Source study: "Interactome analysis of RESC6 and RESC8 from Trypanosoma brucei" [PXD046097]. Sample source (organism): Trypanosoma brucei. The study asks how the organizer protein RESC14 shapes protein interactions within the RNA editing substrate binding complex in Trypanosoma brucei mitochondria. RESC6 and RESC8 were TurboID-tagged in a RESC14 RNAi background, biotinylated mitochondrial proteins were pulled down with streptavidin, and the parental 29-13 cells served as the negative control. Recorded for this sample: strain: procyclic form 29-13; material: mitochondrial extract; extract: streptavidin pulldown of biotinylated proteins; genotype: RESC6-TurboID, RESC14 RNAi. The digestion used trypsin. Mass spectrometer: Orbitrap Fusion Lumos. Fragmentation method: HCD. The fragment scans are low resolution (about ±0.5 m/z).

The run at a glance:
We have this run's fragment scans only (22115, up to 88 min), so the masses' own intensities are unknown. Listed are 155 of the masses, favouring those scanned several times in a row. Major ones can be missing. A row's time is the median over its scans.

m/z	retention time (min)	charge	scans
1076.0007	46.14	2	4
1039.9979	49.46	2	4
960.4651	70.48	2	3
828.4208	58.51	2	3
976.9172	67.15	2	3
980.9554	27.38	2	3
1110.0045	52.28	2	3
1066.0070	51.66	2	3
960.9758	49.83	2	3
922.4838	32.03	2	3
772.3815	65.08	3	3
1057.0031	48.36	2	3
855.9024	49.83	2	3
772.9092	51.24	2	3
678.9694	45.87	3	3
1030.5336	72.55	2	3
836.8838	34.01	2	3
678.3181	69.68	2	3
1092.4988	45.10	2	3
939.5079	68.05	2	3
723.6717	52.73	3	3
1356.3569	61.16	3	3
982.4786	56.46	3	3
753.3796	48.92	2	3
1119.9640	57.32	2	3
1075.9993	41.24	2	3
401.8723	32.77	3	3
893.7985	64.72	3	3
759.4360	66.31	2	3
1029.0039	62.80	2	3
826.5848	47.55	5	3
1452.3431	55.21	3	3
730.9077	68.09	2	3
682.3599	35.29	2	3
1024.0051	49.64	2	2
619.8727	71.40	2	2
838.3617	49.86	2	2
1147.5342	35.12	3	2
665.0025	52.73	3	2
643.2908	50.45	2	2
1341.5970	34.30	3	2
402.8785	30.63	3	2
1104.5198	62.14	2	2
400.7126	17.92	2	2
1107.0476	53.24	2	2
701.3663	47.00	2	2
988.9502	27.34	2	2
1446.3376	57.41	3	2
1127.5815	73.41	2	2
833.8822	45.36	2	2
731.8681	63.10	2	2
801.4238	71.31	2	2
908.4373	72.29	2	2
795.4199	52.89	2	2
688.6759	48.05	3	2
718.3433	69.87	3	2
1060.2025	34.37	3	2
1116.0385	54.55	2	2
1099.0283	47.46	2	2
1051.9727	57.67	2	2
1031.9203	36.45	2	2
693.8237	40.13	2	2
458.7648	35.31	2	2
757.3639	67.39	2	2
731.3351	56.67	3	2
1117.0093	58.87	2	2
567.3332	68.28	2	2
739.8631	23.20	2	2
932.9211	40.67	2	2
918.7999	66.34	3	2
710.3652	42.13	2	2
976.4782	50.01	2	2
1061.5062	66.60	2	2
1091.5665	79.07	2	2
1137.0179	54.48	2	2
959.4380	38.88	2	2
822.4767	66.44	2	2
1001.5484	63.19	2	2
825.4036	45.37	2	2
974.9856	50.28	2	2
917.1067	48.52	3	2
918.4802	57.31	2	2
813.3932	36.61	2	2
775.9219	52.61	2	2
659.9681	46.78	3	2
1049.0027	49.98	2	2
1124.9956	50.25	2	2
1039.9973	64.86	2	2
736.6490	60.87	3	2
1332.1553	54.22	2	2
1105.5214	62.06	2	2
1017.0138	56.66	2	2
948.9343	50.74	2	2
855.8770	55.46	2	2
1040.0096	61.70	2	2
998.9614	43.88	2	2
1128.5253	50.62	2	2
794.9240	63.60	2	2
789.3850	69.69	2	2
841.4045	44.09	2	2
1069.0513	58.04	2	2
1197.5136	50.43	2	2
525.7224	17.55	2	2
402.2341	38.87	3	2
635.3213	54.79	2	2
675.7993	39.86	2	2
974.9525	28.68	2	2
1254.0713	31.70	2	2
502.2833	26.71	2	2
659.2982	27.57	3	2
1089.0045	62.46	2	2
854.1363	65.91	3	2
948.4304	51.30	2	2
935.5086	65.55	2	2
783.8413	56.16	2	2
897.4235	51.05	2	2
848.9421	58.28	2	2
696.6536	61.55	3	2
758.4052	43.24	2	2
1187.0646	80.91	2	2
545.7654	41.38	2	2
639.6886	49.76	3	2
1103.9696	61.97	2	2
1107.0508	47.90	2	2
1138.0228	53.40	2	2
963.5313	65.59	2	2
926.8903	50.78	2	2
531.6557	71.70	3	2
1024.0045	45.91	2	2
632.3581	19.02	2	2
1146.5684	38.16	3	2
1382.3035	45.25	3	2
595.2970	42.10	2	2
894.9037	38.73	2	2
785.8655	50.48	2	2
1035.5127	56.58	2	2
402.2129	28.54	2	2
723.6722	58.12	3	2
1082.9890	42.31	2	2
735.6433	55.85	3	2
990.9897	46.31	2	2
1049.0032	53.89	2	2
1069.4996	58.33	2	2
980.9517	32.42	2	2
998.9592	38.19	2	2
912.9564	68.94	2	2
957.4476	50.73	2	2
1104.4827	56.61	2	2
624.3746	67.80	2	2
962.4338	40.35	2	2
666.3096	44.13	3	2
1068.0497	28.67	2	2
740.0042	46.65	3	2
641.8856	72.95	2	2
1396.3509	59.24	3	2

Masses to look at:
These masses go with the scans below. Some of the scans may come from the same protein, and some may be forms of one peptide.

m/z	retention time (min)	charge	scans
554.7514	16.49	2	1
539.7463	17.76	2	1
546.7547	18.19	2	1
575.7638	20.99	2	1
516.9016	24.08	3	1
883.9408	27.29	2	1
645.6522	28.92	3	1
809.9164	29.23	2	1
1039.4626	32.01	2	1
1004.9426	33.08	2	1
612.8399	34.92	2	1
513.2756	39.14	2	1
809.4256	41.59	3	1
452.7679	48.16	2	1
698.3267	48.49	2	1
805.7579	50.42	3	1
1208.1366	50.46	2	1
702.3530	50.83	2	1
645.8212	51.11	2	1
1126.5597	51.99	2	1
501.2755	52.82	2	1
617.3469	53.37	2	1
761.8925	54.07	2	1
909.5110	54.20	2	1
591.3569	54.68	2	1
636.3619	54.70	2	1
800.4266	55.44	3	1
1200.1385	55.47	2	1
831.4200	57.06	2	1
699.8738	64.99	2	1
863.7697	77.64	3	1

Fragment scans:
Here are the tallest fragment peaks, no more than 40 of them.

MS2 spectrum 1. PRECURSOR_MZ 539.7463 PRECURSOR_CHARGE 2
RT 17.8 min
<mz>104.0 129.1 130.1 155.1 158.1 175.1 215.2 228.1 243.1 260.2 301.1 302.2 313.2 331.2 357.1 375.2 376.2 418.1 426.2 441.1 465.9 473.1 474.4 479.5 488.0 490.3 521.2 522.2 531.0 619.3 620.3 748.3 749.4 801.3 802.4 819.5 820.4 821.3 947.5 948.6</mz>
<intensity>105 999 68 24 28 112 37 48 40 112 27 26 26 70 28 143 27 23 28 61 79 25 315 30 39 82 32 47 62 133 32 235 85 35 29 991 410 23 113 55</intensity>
Suggested sequence: MKAEEDAER
Chance of being right: 99%
Peak labels: y7 819.5, y7 isotope 820.4, y8(2+) 474.4, y6 748.3, y3 375.2, y5 619.3, y8 947.5, y1 175.1, b2 260.2, y6 isotope 749.4, y4 490.3, b3 331.2, p-H2O(2+) 531.0, y8 isotope 948.6, b2-NH3 243.1, y7-H2O 801.3, y5 isotope 620.3, y1-NH3 158.1, y3-H2O 357.1, y3 isotope 376.2, b3-H2O 313.2

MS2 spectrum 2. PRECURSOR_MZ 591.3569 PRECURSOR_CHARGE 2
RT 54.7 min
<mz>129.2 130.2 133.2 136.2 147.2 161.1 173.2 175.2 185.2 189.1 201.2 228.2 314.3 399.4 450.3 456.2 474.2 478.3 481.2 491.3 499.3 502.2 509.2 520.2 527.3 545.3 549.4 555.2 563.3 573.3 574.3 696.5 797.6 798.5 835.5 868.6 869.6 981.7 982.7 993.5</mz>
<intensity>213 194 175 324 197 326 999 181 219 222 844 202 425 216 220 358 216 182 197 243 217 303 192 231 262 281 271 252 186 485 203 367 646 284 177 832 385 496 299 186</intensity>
Suggested sequence: SLLATFVFRK
Chance of being right: 99%
Peak labels: a2 173.2, b2 201.2, y7 868.6, y6 797.6, y8 981.7, b3 314.3, y7 isotope 869.6, y5 696.5, y8 isotope 982.7, y6 isotope 798.5, y4 549.4, y8(2+) 491.3, y3 450.3, y6(2+) 399.4, y1-H2O 129.2, y1 147.2

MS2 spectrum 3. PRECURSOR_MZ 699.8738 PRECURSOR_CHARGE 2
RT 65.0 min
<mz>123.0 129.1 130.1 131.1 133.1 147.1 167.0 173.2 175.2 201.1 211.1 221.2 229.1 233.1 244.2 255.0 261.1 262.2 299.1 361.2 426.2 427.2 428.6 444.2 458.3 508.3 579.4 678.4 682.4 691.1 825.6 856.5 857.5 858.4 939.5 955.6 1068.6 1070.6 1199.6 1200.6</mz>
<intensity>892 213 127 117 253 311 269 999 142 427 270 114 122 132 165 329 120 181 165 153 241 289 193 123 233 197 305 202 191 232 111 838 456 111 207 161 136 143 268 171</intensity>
Suggested sequence: QSLDVPWDIGLR
Chance of being right: 90%
Peak labels: y7 856.5, y7 isotope 857.5, b4-NH3 427.2, b4-H2O 426.2, y4 458.3, p-H2O(2+) 691.1, y8 955.6, y9 1070.6, y1 175.2, b4 444.2

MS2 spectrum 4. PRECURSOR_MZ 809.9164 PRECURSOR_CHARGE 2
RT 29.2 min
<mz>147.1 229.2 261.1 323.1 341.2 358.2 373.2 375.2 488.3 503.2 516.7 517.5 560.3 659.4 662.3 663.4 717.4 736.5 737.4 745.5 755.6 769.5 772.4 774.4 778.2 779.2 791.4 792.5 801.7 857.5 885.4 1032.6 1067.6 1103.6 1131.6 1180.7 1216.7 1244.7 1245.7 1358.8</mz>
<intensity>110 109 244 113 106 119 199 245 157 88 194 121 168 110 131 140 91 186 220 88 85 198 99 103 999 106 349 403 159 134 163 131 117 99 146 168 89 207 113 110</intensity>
Suggested sequence: TQEREQIM[+15.9949]VLNNK
Chance of being right: 99%
Peak labels: y3 375.2, y2 261.1, b10 1244.7, b7 885.4, y4 488.3, b9 1131.6, a7 857.5, b8 1032.6, y3-NH3 358.2, b10 isotope 1245.7, y1 147.1, b11 1358.8, b3-H2O 341.2, b6 772.4, y6-NH3 717.4, a10 1216.7

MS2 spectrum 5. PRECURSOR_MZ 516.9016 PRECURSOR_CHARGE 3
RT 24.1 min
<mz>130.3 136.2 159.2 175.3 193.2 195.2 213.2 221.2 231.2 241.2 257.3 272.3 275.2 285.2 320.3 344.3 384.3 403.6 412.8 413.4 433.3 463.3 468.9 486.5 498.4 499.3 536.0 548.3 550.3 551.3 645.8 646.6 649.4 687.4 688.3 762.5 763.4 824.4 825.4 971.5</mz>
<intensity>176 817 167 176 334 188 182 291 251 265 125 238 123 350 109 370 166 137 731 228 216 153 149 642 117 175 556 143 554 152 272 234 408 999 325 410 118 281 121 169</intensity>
Suggested sequence: EEGYVFHHSNSSR
Chance of being right: 99%
Peak labels: y6 687.4, immonium Y 136.2, y7(2+) 412.8, y8(2+) 486.5, y9(2+) 536.0, y5 550.3, y6(2+) 344.3, y6 isotope 688.3, y7 824.4, y11(2+) 645.8, b2-H2O 241.2, a2 231.2, b2(2+) 130.3, y1 175.3, y8 971.5, y4 463.3, y5 isotope 551.3, y7 isotope 825.4

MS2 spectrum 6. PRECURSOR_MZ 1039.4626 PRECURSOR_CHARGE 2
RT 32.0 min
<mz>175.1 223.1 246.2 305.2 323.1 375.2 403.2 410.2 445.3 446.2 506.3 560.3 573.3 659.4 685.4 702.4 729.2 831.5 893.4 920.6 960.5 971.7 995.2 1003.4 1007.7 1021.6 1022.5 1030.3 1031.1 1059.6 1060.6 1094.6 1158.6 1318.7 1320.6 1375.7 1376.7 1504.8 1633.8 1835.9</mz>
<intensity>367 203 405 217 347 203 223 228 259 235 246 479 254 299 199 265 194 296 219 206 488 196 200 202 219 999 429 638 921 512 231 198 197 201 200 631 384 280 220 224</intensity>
Suggested sequence: KNSDEEGC[+57.0215]VVEEEGLGGNR
Chance of being right: 99%
Peak labels: p-H2O(2+) 1030.3, y13 1375.7, y10 1059.6, y9 960.5, y1 175.1, y8 831.5, y14 1504.8, y7 702.4, b4 445.3, y6 573.3, y10 isotope 1060.6, y17 1835.9, y4 403.2, y15 1633.8, b8 920.6, y12 1318.7, b6-H2O or y7-NH3 685.4, y11 1158.6

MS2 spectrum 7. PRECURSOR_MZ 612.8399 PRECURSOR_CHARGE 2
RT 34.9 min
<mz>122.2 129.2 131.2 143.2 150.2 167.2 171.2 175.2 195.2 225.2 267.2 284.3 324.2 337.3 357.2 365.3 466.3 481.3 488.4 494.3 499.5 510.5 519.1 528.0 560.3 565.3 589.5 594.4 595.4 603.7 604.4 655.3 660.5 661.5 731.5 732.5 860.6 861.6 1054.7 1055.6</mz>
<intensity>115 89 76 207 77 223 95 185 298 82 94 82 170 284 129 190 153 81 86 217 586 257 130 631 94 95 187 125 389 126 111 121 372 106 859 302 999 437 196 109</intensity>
Suggested sequence: GIGHEAATSILR
Chance of being right: 99%
Peak labels: y8 860.6, y7 731.5, y10(2+) 528.0, y9(2+) 499.5, y8 isotope 861.6, y6 660.5, y7 isotope 732.5, a4 337.3, b5 494.3, a2 143.2, y10 1054.7, b4 365.3, y5 589.5, y1 175.2, a5 466.3, y10 isotope 1055.6, y6 isotope 661.5, b2 171.2, b6 565.3, y4 488.4

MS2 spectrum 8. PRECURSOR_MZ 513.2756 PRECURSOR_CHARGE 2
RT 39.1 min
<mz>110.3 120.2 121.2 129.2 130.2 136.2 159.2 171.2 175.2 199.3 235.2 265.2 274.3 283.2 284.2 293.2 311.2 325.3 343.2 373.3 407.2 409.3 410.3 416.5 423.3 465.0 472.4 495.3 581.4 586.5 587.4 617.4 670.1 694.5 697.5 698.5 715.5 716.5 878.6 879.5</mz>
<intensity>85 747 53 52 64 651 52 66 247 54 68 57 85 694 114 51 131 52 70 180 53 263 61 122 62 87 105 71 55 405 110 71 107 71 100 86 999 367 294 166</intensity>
Suggested sequence: FYENVVVR
Chance of being right: 99%
Peak labels: y6 715.5, a2 283.2, immonium Y 136.2, y5 586.5, y6 isotope 716.5, y7 878.6, y1 175.2, y3 373.3, y7 isotope 879.5, b2 311.2, y5 isotope 587.4, y4 472.4, y6-H2O 697.5, y2 274.3, b3-NH3 423.3, b2-H2O 293.2

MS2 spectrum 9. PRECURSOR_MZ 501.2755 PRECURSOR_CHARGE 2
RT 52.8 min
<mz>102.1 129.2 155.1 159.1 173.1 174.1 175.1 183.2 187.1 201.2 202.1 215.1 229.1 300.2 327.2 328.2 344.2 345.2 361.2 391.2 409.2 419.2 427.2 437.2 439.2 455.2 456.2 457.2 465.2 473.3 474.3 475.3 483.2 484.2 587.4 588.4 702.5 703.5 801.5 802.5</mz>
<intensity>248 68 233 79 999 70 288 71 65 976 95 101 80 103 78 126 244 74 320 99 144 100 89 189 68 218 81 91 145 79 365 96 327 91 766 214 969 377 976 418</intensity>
Suggested sequence: AEVDLIWR
Chance of being right: 99%
Peak labels: a2 173.1, y6 801.5, b2 201.2, y5 702.5, y4 587.4, y6 isotope 802.5, y5 isotope 703.5, y3 474.3, y2 361.2, y1 175.1, y2-NH3 344.2, y4 isotope 588.4, b3 300.2, y3 isotope 475.3, immonium W 159.1, b2-H2O 183.2

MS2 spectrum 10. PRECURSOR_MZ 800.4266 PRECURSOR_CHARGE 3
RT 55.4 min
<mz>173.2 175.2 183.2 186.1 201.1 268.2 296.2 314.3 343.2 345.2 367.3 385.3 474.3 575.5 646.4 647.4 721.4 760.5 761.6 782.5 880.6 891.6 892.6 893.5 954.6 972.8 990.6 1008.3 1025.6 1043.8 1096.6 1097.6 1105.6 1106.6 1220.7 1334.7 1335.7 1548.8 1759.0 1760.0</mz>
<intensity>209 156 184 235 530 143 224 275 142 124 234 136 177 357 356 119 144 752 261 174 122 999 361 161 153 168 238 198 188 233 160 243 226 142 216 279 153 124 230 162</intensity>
Suggested sequence: EAIAAGKPITLNDDVMNATSLVR
Chance of being right: 99%
Peak labels: y8 891.6, y7 760.5, b2 201.1, y8 isotope 892.6, y5 575.5, y6 646.4, y12 1334.7, b3 314.3, y7 isotope 761.6, y9 990.6, b4-H2O 367.3, y20(2+) 1043.8, y16 1759.0, y10 1105.6, b3-H2O 296.2, y11 1220.7, a2 173.2, y19(2+) 1008.3, b2-H2O 183.2, y4 474.3, y18(2+) 972.8, y16 isotope 1760.0, y1 175.2, b19-H2O(2+) 954.6, y12 isotope 1335.7, b8-NH3 721.4, y10 isotope 1106.6, b4 385.3, y14 1548.8, y6 isotope 647.4

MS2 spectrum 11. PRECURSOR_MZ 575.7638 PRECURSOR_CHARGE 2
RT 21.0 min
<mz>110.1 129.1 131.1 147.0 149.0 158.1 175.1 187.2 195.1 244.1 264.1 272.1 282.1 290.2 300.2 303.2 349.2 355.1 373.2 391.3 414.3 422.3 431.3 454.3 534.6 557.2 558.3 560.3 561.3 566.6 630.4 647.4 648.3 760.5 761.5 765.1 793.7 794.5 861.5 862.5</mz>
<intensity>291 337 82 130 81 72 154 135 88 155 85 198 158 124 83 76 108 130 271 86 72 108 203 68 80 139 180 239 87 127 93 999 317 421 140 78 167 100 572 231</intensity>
Suggested sequence: EC[+57.0215]TLSEQQR
Chance of being right: 99%
Peak labels: y5 647.4, y7 861.5, y6 760.5, y5 isotope 648.3, b3-H2O 373.2, y4 560.3, y7 isotope 862.5, y3 431.3, b2-H2O 272.1, y1 175.1, y6 isotope 761.5, p-H2O(2+) 566.6, b2 290.2, y5-NH3 630.4, y4 isotope 561.3, b3 391.3, y2 303.2, y3-NH3 414.3, y1-NH3 158.1

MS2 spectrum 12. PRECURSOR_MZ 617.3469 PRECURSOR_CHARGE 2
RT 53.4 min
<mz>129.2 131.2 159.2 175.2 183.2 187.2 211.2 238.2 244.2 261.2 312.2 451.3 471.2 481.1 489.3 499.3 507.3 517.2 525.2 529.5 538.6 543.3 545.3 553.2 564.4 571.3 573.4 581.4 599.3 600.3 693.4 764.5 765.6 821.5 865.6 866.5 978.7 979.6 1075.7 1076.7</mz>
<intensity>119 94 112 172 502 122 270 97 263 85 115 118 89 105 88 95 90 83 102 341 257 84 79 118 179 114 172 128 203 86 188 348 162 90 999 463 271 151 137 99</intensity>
Suggested sequence: ASPLTAELYLR
Chance of being right: 99%
Peak labels: y7 865.6, y7 isotope 866.5, y6 764.5, y9-H2O(2+) 529.5, y8 978.7, y9(2+) 538.6, y5 693.4, y4 564.4, y1 175.2, y6 isotope 765.6, y8 isotope 979.6, y9 1075.7, y3 451.3, b2 159.2, y9 isotope 1076.7, b3-H2O 238.2, a2 131.2

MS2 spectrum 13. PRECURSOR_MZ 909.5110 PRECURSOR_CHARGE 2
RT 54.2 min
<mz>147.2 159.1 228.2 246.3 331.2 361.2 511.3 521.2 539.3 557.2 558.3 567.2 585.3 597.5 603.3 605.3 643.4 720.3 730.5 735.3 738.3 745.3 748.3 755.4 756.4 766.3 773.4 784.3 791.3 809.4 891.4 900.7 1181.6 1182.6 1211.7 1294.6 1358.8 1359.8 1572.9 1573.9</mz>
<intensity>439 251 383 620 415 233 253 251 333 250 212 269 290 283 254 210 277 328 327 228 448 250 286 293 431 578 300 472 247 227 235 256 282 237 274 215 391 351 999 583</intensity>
Suggested sequence: VNSSVSRPILSAFVDVK
Chance of being right: 90%
Peak labels: b15 1572.9, y2 246.3, b15 isotope 1573.9, y1 147.2, b13 1358.8, y2-H2O 228.2, b13 isotope 1359.8, b7 730.5, b12-H2O(2+) 597.5, b12 1211.7, p-H2O(2+) 900.7, b6-NH3 557.2, y3 361.2, b8-H2O 809.4

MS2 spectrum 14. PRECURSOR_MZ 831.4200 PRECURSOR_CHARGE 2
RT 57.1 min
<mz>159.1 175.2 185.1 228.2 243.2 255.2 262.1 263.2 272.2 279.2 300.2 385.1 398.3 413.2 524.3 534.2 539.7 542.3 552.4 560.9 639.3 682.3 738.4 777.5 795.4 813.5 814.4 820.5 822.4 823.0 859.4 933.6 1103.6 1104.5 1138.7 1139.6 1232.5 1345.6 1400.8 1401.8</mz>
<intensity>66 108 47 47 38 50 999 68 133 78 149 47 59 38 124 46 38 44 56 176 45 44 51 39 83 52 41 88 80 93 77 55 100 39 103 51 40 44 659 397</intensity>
Suggested sequence: WLIEPLDRDFDSR
Chance of being right: 99%
Peak labels: y2 262.1, b11 1400.8, b11 isotope 1401.8, y9(2+) 560.9, b2 300.2, a2 272.2, y4 or b4-H2O 524.3, y1 175.2, b9 1138.7, y9-NH3 1103.6, y6 795.4, p-H2O(2+) 822.4, y6(2+) 398.3, y12(2+) 738.4, b9 isotope 1139.6, b4 542.3, y11-NH3 1345.6, y10-NH3 1232.5, y9-NH3 isotope 1104.5, y6-H2O 777.5, b3 413.2

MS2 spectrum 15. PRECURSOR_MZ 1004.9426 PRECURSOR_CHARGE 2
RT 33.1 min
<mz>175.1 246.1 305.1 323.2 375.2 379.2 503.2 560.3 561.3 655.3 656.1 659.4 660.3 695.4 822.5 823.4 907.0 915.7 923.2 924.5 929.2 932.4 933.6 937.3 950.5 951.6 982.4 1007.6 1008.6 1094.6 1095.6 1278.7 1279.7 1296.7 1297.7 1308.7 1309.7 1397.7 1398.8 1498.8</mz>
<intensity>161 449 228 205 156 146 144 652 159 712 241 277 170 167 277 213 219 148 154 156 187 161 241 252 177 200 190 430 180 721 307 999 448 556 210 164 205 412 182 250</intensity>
Suggested sequence: unidentified

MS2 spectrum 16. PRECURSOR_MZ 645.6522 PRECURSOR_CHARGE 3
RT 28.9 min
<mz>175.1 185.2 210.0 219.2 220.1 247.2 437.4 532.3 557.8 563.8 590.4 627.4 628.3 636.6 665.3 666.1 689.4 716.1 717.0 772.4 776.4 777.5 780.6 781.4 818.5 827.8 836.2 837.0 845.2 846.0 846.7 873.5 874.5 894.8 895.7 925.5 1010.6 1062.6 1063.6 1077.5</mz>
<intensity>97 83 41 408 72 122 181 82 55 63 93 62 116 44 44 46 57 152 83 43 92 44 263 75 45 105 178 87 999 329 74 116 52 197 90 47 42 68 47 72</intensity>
Suggested sequence: FVEETYRHPGESLQSR
Chance of being right: 99%
Peak labels: y14(2+) 845.2, a2 219.2, y13(2+) 780.6, y15(2+) 894.8, y8(2+) 437.4, y12(2+) 716.1, b2 247.2, y8 873.5, y1 175.1, y5 590.4, y7 776.4, b8 1062.6, y14(3+) 563.8, y8 isotope 874.5, b7 925.5, b8 isotope 1063.6, y7 isotope 777.5, y11(2+) 665.3, y9 1010.6

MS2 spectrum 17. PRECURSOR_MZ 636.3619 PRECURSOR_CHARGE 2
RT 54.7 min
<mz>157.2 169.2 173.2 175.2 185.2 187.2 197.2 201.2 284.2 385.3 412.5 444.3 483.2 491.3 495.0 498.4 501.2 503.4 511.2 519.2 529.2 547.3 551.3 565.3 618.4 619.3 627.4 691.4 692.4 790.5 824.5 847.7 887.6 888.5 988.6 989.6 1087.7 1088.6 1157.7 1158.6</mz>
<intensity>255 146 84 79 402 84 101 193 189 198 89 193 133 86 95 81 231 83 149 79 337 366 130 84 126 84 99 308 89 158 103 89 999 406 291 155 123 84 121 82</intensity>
Suggested sequence: ALVTPVSLMNAR
Chance of being right: 99%
Peak labels: y8 887.6, y8 isotope 888.5, b2 185.2, y6 691.4, y9 988.6, a2 or y1-H2O 157.2, b4 385.3, y8(2+) 444.3, b3 284.2, y7 790.5, y9 isotope 989.6, y10 1087.7, p-H2O(2+) 627.4, y9(2+) 495.0, y6 isotope 692.4, y4 491.3, y10 isotope 1088.6, y1 175.2

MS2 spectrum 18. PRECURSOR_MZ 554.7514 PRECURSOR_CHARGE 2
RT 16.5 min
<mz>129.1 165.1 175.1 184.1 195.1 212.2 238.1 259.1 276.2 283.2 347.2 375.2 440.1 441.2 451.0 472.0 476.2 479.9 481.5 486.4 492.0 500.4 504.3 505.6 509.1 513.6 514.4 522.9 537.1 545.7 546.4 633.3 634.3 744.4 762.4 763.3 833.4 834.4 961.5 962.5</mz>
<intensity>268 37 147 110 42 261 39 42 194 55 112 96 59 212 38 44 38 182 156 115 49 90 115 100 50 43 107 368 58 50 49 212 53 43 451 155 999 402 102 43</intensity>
Suggested sequence: M[+15.9949]KAEEEAER
Chance of being right: 99%
Peak labels: y7 833.4, y6 762.4, y7 isotope 834.4, y5 633.3, b2 276.2, y8(2+) 481.5, y6 isotope 763.3, y1 175.1, y4 504.3, b3 347.2, y8 961.5, y3 375.2, y5 isotope 634.3, y8 isotope 962.5, y6-H2O 744.4, b2-NH3 259.1, b4 476.2

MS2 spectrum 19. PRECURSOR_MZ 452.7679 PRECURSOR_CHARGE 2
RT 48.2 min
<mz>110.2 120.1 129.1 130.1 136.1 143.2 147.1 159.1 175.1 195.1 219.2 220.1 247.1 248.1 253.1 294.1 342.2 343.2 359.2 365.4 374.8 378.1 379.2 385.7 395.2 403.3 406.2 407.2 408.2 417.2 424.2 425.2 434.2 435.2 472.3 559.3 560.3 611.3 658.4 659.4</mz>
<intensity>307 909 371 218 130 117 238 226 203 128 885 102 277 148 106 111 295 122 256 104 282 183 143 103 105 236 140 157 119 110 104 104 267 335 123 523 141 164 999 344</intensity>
Suggested sequence: FVVSLPSR
Chance of being right: 99%
Peak labels: y6 658.4, a2 219.2, y5 559.3, y6 isotope 659.4, y3-NH3 342.2, b2 247.1, y3 359.2, y1 175.1, y5 isotope 560.3, y4 472.3

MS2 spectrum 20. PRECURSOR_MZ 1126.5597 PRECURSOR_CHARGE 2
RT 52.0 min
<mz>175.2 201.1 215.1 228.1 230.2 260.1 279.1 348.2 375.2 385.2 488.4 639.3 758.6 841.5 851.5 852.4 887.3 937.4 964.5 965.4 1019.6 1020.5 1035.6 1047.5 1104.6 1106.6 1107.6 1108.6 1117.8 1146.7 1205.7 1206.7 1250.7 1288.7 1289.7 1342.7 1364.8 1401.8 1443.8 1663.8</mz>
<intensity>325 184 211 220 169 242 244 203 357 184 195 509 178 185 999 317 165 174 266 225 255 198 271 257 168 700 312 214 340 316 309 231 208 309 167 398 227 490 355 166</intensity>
Suggested sequence: TLLTC[+57.0215]GYTHVAAIPDSVYDR
Chance of being right: 99%
Peak labels: y7 851.5, y10 1106.6, y5 639.3, b13 1401.8, y12 1342.7, y13 1443.8, p-H2O(2+) 1117.8, y1 175.2, y7 isotope 852.4, b10 1146.7, y10 isotope 1107.6, y11 1205.7, b12 1288.7, y9 1035.6, y8 964.5, b9 1047.5, a9 or y18(2+) 1019.6, y11 isotope 1206.7, b2 215.1, b12 isotope 1289.7, y15 1663.8

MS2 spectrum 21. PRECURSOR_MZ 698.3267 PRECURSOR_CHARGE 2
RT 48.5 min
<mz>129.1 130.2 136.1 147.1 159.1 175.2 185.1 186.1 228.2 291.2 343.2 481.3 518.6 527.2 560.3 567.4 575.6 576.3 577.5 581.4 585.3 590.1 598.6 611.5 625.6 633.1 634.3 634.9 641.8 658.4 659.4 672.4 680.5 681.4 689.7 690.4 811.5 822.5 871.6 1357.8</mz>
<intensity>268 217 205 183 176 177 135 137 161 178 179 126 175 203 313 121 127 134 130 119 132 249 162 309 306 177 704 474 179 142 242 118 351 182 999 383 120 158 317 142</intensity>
Suggested sequence: KVDKEM[+15.9949]HSM[+15.9949]MK
Chance of being right: 20%
Also possible: KVDKEM[+15.9949]HSMM[+15.9949]K (confidence 15%)
The peaks do not settle the modification site.
Peak labels (top candidate): p-H2O(2+) 689.7, y10(2+) 634.3, b10(2+) or y10-H2O(2+) 625.6, y1-H2O 129.1, y8(2+) 527.2, y1 147.1, b3 343.2, b2 228.2

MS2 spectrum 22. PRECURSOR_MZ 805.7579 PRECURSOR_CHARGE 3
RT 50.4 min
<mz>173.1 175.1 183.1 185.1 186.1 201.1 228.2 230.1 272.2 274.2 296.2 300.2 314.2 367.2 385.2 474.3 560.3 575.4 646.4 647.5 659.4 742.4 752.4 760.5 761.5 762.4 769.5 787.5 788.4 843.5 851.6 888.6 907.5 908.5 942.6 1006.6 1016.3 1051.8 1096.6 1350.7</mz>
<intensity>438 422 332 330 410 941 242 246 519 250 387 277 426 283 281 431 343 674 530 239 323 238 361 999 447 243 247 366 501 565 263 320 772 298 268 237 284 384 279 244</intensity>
Relative to scan 10, this peptide measures about 15.99 Da heavier. The peaks in common include that scan's b2, b3, b4, y1, y4, y5, y6 and y7. Moved by the same mass, divided by the ion's charge: that scan's y8 to 907.5, y9 to 1006.6, y12 to 1350.7, y19(2+) to 1016.3, y20(2+) to 1051.8.
Suggested sequence: EAIAAGKPITLNDDVM[+15.9949]NATSLVR
Chance of being right: 99%
Peak labels: y7 760.5, b2 201.1, y8 907.5, y5 575.4, y6 646.4, y7 isotope 761.5, a2 173.1, y4 474.3, b3 314.2, y1 175.1, b3-H2O 296.2, y20(2+) 1051.8, b2-H2O 183.1, y8 isotope 908.5, y19(2+) 1016.3, b4-H2O 367.2, b4 385.2, b9 851.6, y2 274.2, y12 1350.7, y6 isotope 647.5, y7-H2O 742.4, y9 1006.6

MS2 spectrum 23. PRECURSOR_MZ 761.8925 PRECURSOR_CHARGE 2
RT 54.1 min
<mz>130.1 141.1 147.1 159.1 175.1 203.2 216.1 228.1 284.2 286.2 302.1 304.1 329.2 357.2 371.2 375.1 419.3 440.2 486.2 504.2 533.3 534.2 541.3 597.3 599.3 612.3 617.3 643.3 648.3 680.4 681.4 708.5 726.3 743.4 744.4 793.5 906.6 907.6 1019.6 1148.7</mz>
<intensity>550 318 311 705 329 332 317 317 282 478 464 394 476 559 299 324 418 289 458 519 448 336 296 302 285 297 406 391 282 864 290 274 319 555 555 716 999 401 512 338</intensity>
Suggested sequence: SDTAEIILFNTGNK
Chance of being right: 99%
Peak labels: y8 906.6, y6 680.4, y7 793.5, b4-H2O 357.2, b5 504.2, y9 1019.6, b3-H2O 286.2, b5-H2O 486.2, y5 533.3, y4 419.3, b6 617.3, y8 isotope 907.6, b3 304.1, y10 1148.7, b2 203.2, a2 175.1, b4 375.1, y1 147.1, y6 isotope 681.4, b6-H2O 599.3

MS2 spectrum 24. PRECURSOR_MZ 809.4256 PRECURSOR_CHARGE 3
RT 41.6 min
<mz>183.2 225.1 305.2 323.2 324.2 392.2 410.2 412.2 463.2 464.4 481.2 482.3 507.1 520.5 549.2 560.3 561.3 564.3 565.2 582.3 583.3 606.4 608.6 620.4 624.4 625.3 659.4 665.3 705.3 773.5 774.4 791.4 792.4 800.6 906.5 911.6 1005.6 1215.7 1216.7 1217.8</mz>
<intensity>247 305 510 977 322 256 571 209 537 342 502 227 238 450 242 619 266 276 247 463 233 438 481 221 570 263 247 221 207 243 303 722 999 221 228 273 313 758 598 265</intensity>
Suggested sequence: LAQHGLYQQATPIVDELHHQK
Chance of being right: 99%
Peak labels: y10 1215.7, y6 791.4, y10 isotope 1216.7, y10(2+) 608.6, b9(2+) 520.5, b11(2+) 606.4, y8 1005.6, b8 911.6, b7(2+) 392.2, y6-H2O 773.5, y4 549.2, b5 507.1, y7 906.5, b6 620.4, y3 412.2

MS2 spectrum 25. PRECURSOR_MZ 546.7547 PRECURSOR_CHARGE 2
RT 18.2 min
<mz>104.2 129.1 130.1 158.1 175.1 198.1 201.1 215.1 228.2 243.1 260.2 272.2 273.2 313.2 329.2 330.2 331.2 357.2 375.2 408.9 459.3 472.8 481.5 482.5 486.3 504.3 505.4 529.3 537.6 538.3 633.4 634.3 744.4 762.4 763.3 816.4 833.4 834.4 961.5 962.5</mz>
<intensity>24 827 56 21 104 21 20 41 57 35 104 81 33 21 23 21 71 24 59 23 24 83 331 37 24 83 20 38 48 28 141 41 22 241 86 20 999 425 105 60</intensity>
Compared with scan 18, this peptide measures about 15.99 Da lighter. Recurring here: scan 18's y1, y3, y4, y5, y6, y7, y8 and y8(2+). Shifted by that mass: scan 18's b2 to 260.2, b3 to 331.2.
Suggested sequence: MKAEEEAER
Chance of being right: 99%
Peak labels: y7 833.4, y7 isotope 834.4, y8(2+) 481.5, y6 762.4, y5 633.4, y8 961.5, y1 175.1, b2 260.2, y6 isotope 763.3, y4 504.3, b3 331.2, y8 isotope 962.5, y3 375.2, y5 isotope 634.3, b2-NH3 243.1, y4-H2O 486.3, y3-H2O 357.2, y6-H2O 744.4, b3-H2O 313.2, y1-NH3 158.1, y4 isotope 505.4, y7-NH3 816.4

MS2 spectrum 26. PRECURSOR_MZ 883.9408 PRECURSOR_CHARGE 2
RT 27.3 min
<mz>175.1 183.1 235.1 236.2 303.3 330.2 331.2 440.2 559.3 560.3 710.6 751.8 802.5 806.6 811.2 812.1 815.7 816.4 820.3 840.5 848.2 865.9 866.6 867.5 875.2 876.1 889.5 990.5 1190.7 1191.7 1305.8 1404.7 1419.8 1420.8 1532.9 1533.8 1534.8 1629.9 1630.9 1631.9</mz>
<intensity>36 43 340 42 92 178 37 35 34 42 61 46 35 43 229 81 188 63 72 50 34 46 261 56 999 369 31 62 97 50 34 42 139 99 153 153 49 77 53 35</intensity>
Suggested sequence: HPLNDSLTNEEVDRK
Chance of being right: 99%
Peak labels: p-H2O(2+) 875.2, b2 235.1, b14(2+) 811.2, y14(2+) 815.7, b3-H2O 330.2, y13 1532.9, y13 isotope 1533.8, y12 1419.8, y12 isotope 1420.8, y10 1190.7, y2 303.3, y14 1629.9, y8 990.5, y12(2+) 710.6, y14 isotope 1630.9, y10 isotope 1191.7, y14-H2O(2+) 806.6, b5-NH3 560.3, b5-H2O 559.3, y11 1305.8, y7 889.5

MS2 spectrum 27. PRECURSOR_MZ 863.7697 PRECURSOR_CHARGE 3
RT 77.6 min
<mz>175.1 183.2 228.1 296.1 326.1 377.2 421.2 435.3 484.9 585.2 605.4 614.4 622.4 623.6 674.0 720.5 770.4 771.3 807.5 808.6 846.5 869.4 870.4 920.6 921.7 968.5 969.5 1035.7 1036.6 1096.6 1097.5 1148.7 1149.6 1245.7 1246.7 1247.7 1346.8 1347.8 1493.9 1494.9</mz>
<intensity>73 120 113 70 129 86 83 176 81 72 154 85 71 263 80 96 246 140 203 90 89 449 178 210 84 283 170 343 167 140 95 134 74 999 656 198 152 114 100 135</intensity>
Suggested sequence: SAHC[+57.0215]EGQVVQFTPLDLSDFLAVR
Chance of being right: 99%
Peak labels: y11 1245.7, y11 isotope 1246.7, b8 869.4, y9 1035.7, b9 968.5, y11(2+) 623.6, b7 770.4, y8 920.6, y7 807.5, b8 isotope 870.4, b8(2+) 435.3, b9 isotope 969.5, y9 isotope 1036.6, y5 605.4, y12 1346.8, b10 1096.6, b7 isotope 771.3, y10 1148.7, y12 isotope 1347.8, y13 1493.9, y6 720.5, b10 isotope 1097.5, y7 isotope 808.6, y8 isotope 921.7, b9(2+) 484.9, y12(2+) 674.0, y1 175.1, b5 585.2, b11(2+) 622.4, b3 296.1

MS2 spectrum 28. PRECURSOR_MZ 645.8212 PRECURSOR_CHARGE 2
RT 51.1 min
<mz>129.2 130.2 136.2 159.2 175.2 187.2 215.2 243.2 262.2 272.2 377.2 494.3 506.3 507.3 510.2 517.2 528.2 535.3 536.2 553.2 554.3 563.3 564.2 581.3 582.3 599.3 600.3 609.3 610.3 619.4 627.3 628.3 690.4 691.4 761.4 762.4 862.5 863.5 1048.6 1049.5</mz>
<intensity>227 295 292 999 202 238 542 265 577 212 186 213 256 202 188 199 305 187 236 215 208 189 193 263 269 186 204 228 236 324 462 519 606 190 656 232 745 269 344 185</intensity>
Suggested sequence: ELWTAAIEDSR
Chance of being right: 99%
Peak labels: immonium W 159.2, y8 862.5, y7 761.4, y6 690.4, y2 262.2, a2 215.2, y9 1048.6, y5 619.4, y8 isotope 863.5, b2 243.2, y10(2+) 581.3, y4 506.3, y7 isotope 762.4, y1 175.2, y6 isotope 691.4, y3 377.2, y9 isotope 1049.5

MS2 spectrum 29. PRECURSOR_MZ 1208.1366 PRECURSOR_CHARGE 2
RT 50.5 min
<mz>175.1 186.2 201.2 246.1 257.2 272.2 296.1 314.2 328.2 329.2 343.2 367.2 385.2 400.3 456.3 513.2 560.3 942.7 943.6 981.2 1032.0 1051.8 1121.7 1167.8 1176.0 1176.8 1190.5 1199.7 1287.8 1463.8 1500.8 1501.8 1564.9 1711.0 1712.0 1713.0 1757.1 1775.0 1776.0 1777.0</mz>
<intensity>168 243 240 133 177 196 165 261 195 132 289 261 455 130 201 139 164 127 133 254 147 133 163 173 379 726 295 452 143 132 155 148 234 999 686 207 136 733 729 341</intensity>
Same neutral mass as scan 22, at another charge and at about the same time. Recurring here: scan 22's b2, b3, b4, y1 and y20(2+).
Suggested sequence: EAIAAGKPITLNDDVM[+15.9949]NATSLVR
Chance of being right: 90%
Peak labels: y16 1775.0, y16 isotope 1776.0, b4 385.2, b3 314.2, b4-H2O 367.2, b2 201.2, y14 1564.9, b5 456.3, y2-NH3 257.2, y1 175.1, b3-H2O 296.1, y10 1121.7, b6 513.2, y20(2+) 1051.8, y13 1463.8

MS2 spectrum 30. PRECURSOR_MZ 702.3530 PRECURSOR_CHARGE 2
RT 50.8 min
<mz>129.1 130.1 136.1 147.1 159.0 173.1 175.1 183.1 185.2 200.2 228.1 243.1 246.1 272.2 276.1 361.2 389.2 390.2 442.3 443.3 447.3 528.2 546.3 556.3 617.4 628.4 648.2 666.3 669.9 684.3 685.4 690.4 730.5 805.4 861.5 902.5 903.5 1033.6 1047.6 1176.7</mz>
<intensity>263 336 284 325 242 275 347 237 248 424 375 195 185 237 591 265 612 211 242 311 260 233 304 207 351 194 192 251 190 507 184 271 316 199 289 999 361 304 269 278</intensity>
Suggested sequence: NLEDAMIAVGGSAR
Chance of being right: 99%
Peak labels: a2 200.2, b2 228.1, y7 617.4, y1 175.1, y8 730.5, y6 546.3, y9 861.5, y12 1176.7, y11 1047.6, y5 447.3, y4 390.2, y2 246.1

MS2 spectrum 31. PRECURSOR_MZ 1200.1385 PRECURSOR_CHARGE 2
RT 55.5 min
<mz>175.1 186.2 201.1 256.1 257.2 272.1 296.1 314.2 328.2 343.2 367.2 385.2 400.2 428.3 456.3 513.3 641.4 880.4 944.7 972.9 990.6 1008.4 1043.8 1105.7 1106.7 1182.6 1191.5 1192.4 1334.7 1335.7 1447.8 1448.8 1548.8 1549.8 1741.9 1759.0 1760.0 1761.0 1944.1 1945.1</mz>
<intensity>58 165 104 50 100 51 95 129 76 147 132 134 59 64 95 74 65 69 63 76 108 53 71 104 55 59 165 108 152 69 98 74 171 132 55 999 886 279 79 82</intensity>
The same neutral mass as scan 10, at another charge and at about the same time. The peaks in common include scan 10's y9, y10, y12, y14, y16, y18(2+), y19(2+) and y20(2+).
Suggested sequence: EAIAAGKPITLNDDVMNATSLVR
Chance of being right: 99%
Peak labels: y16 1759.0, y16 isotope 1760.0, y14 1548.8, p-H2O(2+) 1191.5, y12 1334.7, b4 385.2, y14 isotope 1549.8, b4-H2O 367.2, b3 314.2, y9 990.6, y10 1105.7, b2 201.1, y2-NH3 257.2, y13 1447.8, b3-H2O 296.1, b5 456.3, y18 isotope 1945.1, y18 1944.1, y18(2+) 972.9, b6 513.3, y13 isotope 1448.8, y20(2+) 1043.8, y12 isotope 1335.7, b7 641.4, a5 428.3, y1 175.1, y10 isotope 1106.7, y16-NH3 1741.9, y19(2+) 1008.4, y2-H2O 256.1

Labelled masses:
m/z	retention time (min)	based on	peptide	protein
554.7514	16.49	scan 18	M[+15.9949]KAEEEAER	Tb04.3M17.610
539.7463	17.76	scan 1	MKAEEDAER	Tb04.3M17.610
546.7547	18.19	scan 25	MKAEEEAER	Tb04.3M17.610
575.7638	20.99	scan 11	EC[+57.0215]TLSEQQR	Tb04.3M17.610
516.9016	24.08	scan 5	EEGYVFHHSNSSR	Uncharacterized protein (Q38ET1)
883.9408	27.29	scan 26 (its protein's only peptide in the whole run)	HPLNDSLTNEEVDRK	Complex 1 LYR protein domain-containing protein (Q386F8) (rests on one peptide)
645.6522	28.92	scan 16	FVEETYRHPGESLQSR	Uncharacterized protein (Q38ET1)
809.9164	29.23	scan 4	TQEREQIM[+15.9949]VLNNK	-
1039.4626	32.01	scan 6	KNSDEEGC[+57.0215]VVEEEGLGGNR	Tb04.3M17.610
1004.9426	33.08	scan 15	unknown	-
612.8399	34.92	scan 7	GIGHEAATSILR	Uncharacterized protein (Q38ET1)
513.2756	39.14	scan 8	FYENVVVR	Uncharacterized protein (Q38ET1)
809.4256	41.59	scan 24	LAQHGLYQQATPIVDELHHQK	Tb03.5L5.360
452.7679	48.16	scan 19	FVVSLPSR	Uncharacterized protein (Q38A40)
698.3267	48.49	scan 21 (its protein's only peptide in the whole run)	KVDKEM[+15.9949]HSM[+15.9949]MK (only a guess)	SPRY domain-containing protein (Q387U1), if the peptide is right (rests on one peptide)
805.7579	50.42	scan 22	EAIAAGKPITLNDDVM[+15.9949]NATSLVR	Uncharacterized protein (Q38ET1)
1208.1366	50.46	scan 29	EAIAAGKPITLNDDVM[+15.9949]NATSLVR	Uncharacterized protein (Q38ET1)
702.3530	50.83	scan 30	NLEDAMIAVGGSAR	Uncharacterized protein (Q38A40)
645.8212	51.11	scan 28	ELWTAAIEDSR	Uncharacterized protein (Q38A40)
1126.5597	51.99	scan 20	TLLTC[+57.0215]GYTHVAAIPDSVYDR	Tb03.5L5.360
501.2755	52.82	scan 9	AEVDLIWR	Uncharacterized protein (Q38ET1)
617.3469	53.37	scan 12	ASPLTAELYLR	Tb03.5L5.360
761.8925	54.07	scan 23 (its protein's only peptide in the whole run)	SDTAEIILFNTGNK	Tb08.28A12.320 (rests on one peptide)
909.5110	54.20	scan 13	VNSSVSRPILSAFVDVK	Tb04.3M17.610
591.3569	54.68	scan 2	SLLATFVFRK	Tb04.3M17.610
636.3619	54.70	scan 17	ALVTPVSLMNAR	Uncharacterized protein (Q38ET1)
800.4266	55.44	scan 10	EAIAAGKPITLNDDVMNATSLVR	Uncharacterized protein (Q38ET1)
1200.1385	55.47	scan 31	EAIAAGKPITLNDDVMNATSLVR	Uncharacterized protein (Q38ET1)
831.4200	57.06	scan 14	WLIEPLDRDFDSR	Succinate dehydrogenase, putative (Q38EW9)
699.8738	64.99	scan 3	QSLDVPWDIGLR	Tb04.3M17.610
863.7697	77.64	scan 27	SAHC[+57.0215]EGQVVQFTPLDLSDFLAVR	Tb08.11J15.120

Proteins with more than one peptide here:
- Scans 1, 2, 3, 6, 11, 13, 18 and 25: 7 peptides of DUF7759 domain-containing protein (Tb04.3M17.610, Q584J4). These scans cover residues 354-370, 968-976, 995-1003, 1166-1184, 1197-1205, 1298-1309 and 1369-1378 of its 1378 residues.
- Scans 5, 7, 8, 9, 10, 16, 17, 22, 29 and 31: 7 peptides of Uncharacterized protein (Tb09.160.4750, Q38ET1). These scans cover residues 12-23, 101-112, 298-313, 360-382 and 536-564 of its 666 residues.
- Scans 12, 20 and 24: 3 peptides of Pentacotripeptide-repeat region of PRORP domain-containing protein (Tb03.5L5.360, Q580V1). These scans cover residues 97-117, 213-232 and 312-322 of its 581 residues.
- Scans 19, 28 and 30: 3 peptides of Uncharacterized protein (Tb10.6k15.1050, Q38A40). These scans cover residues 244-254, 295-302 and 471-484 of its 855 residues.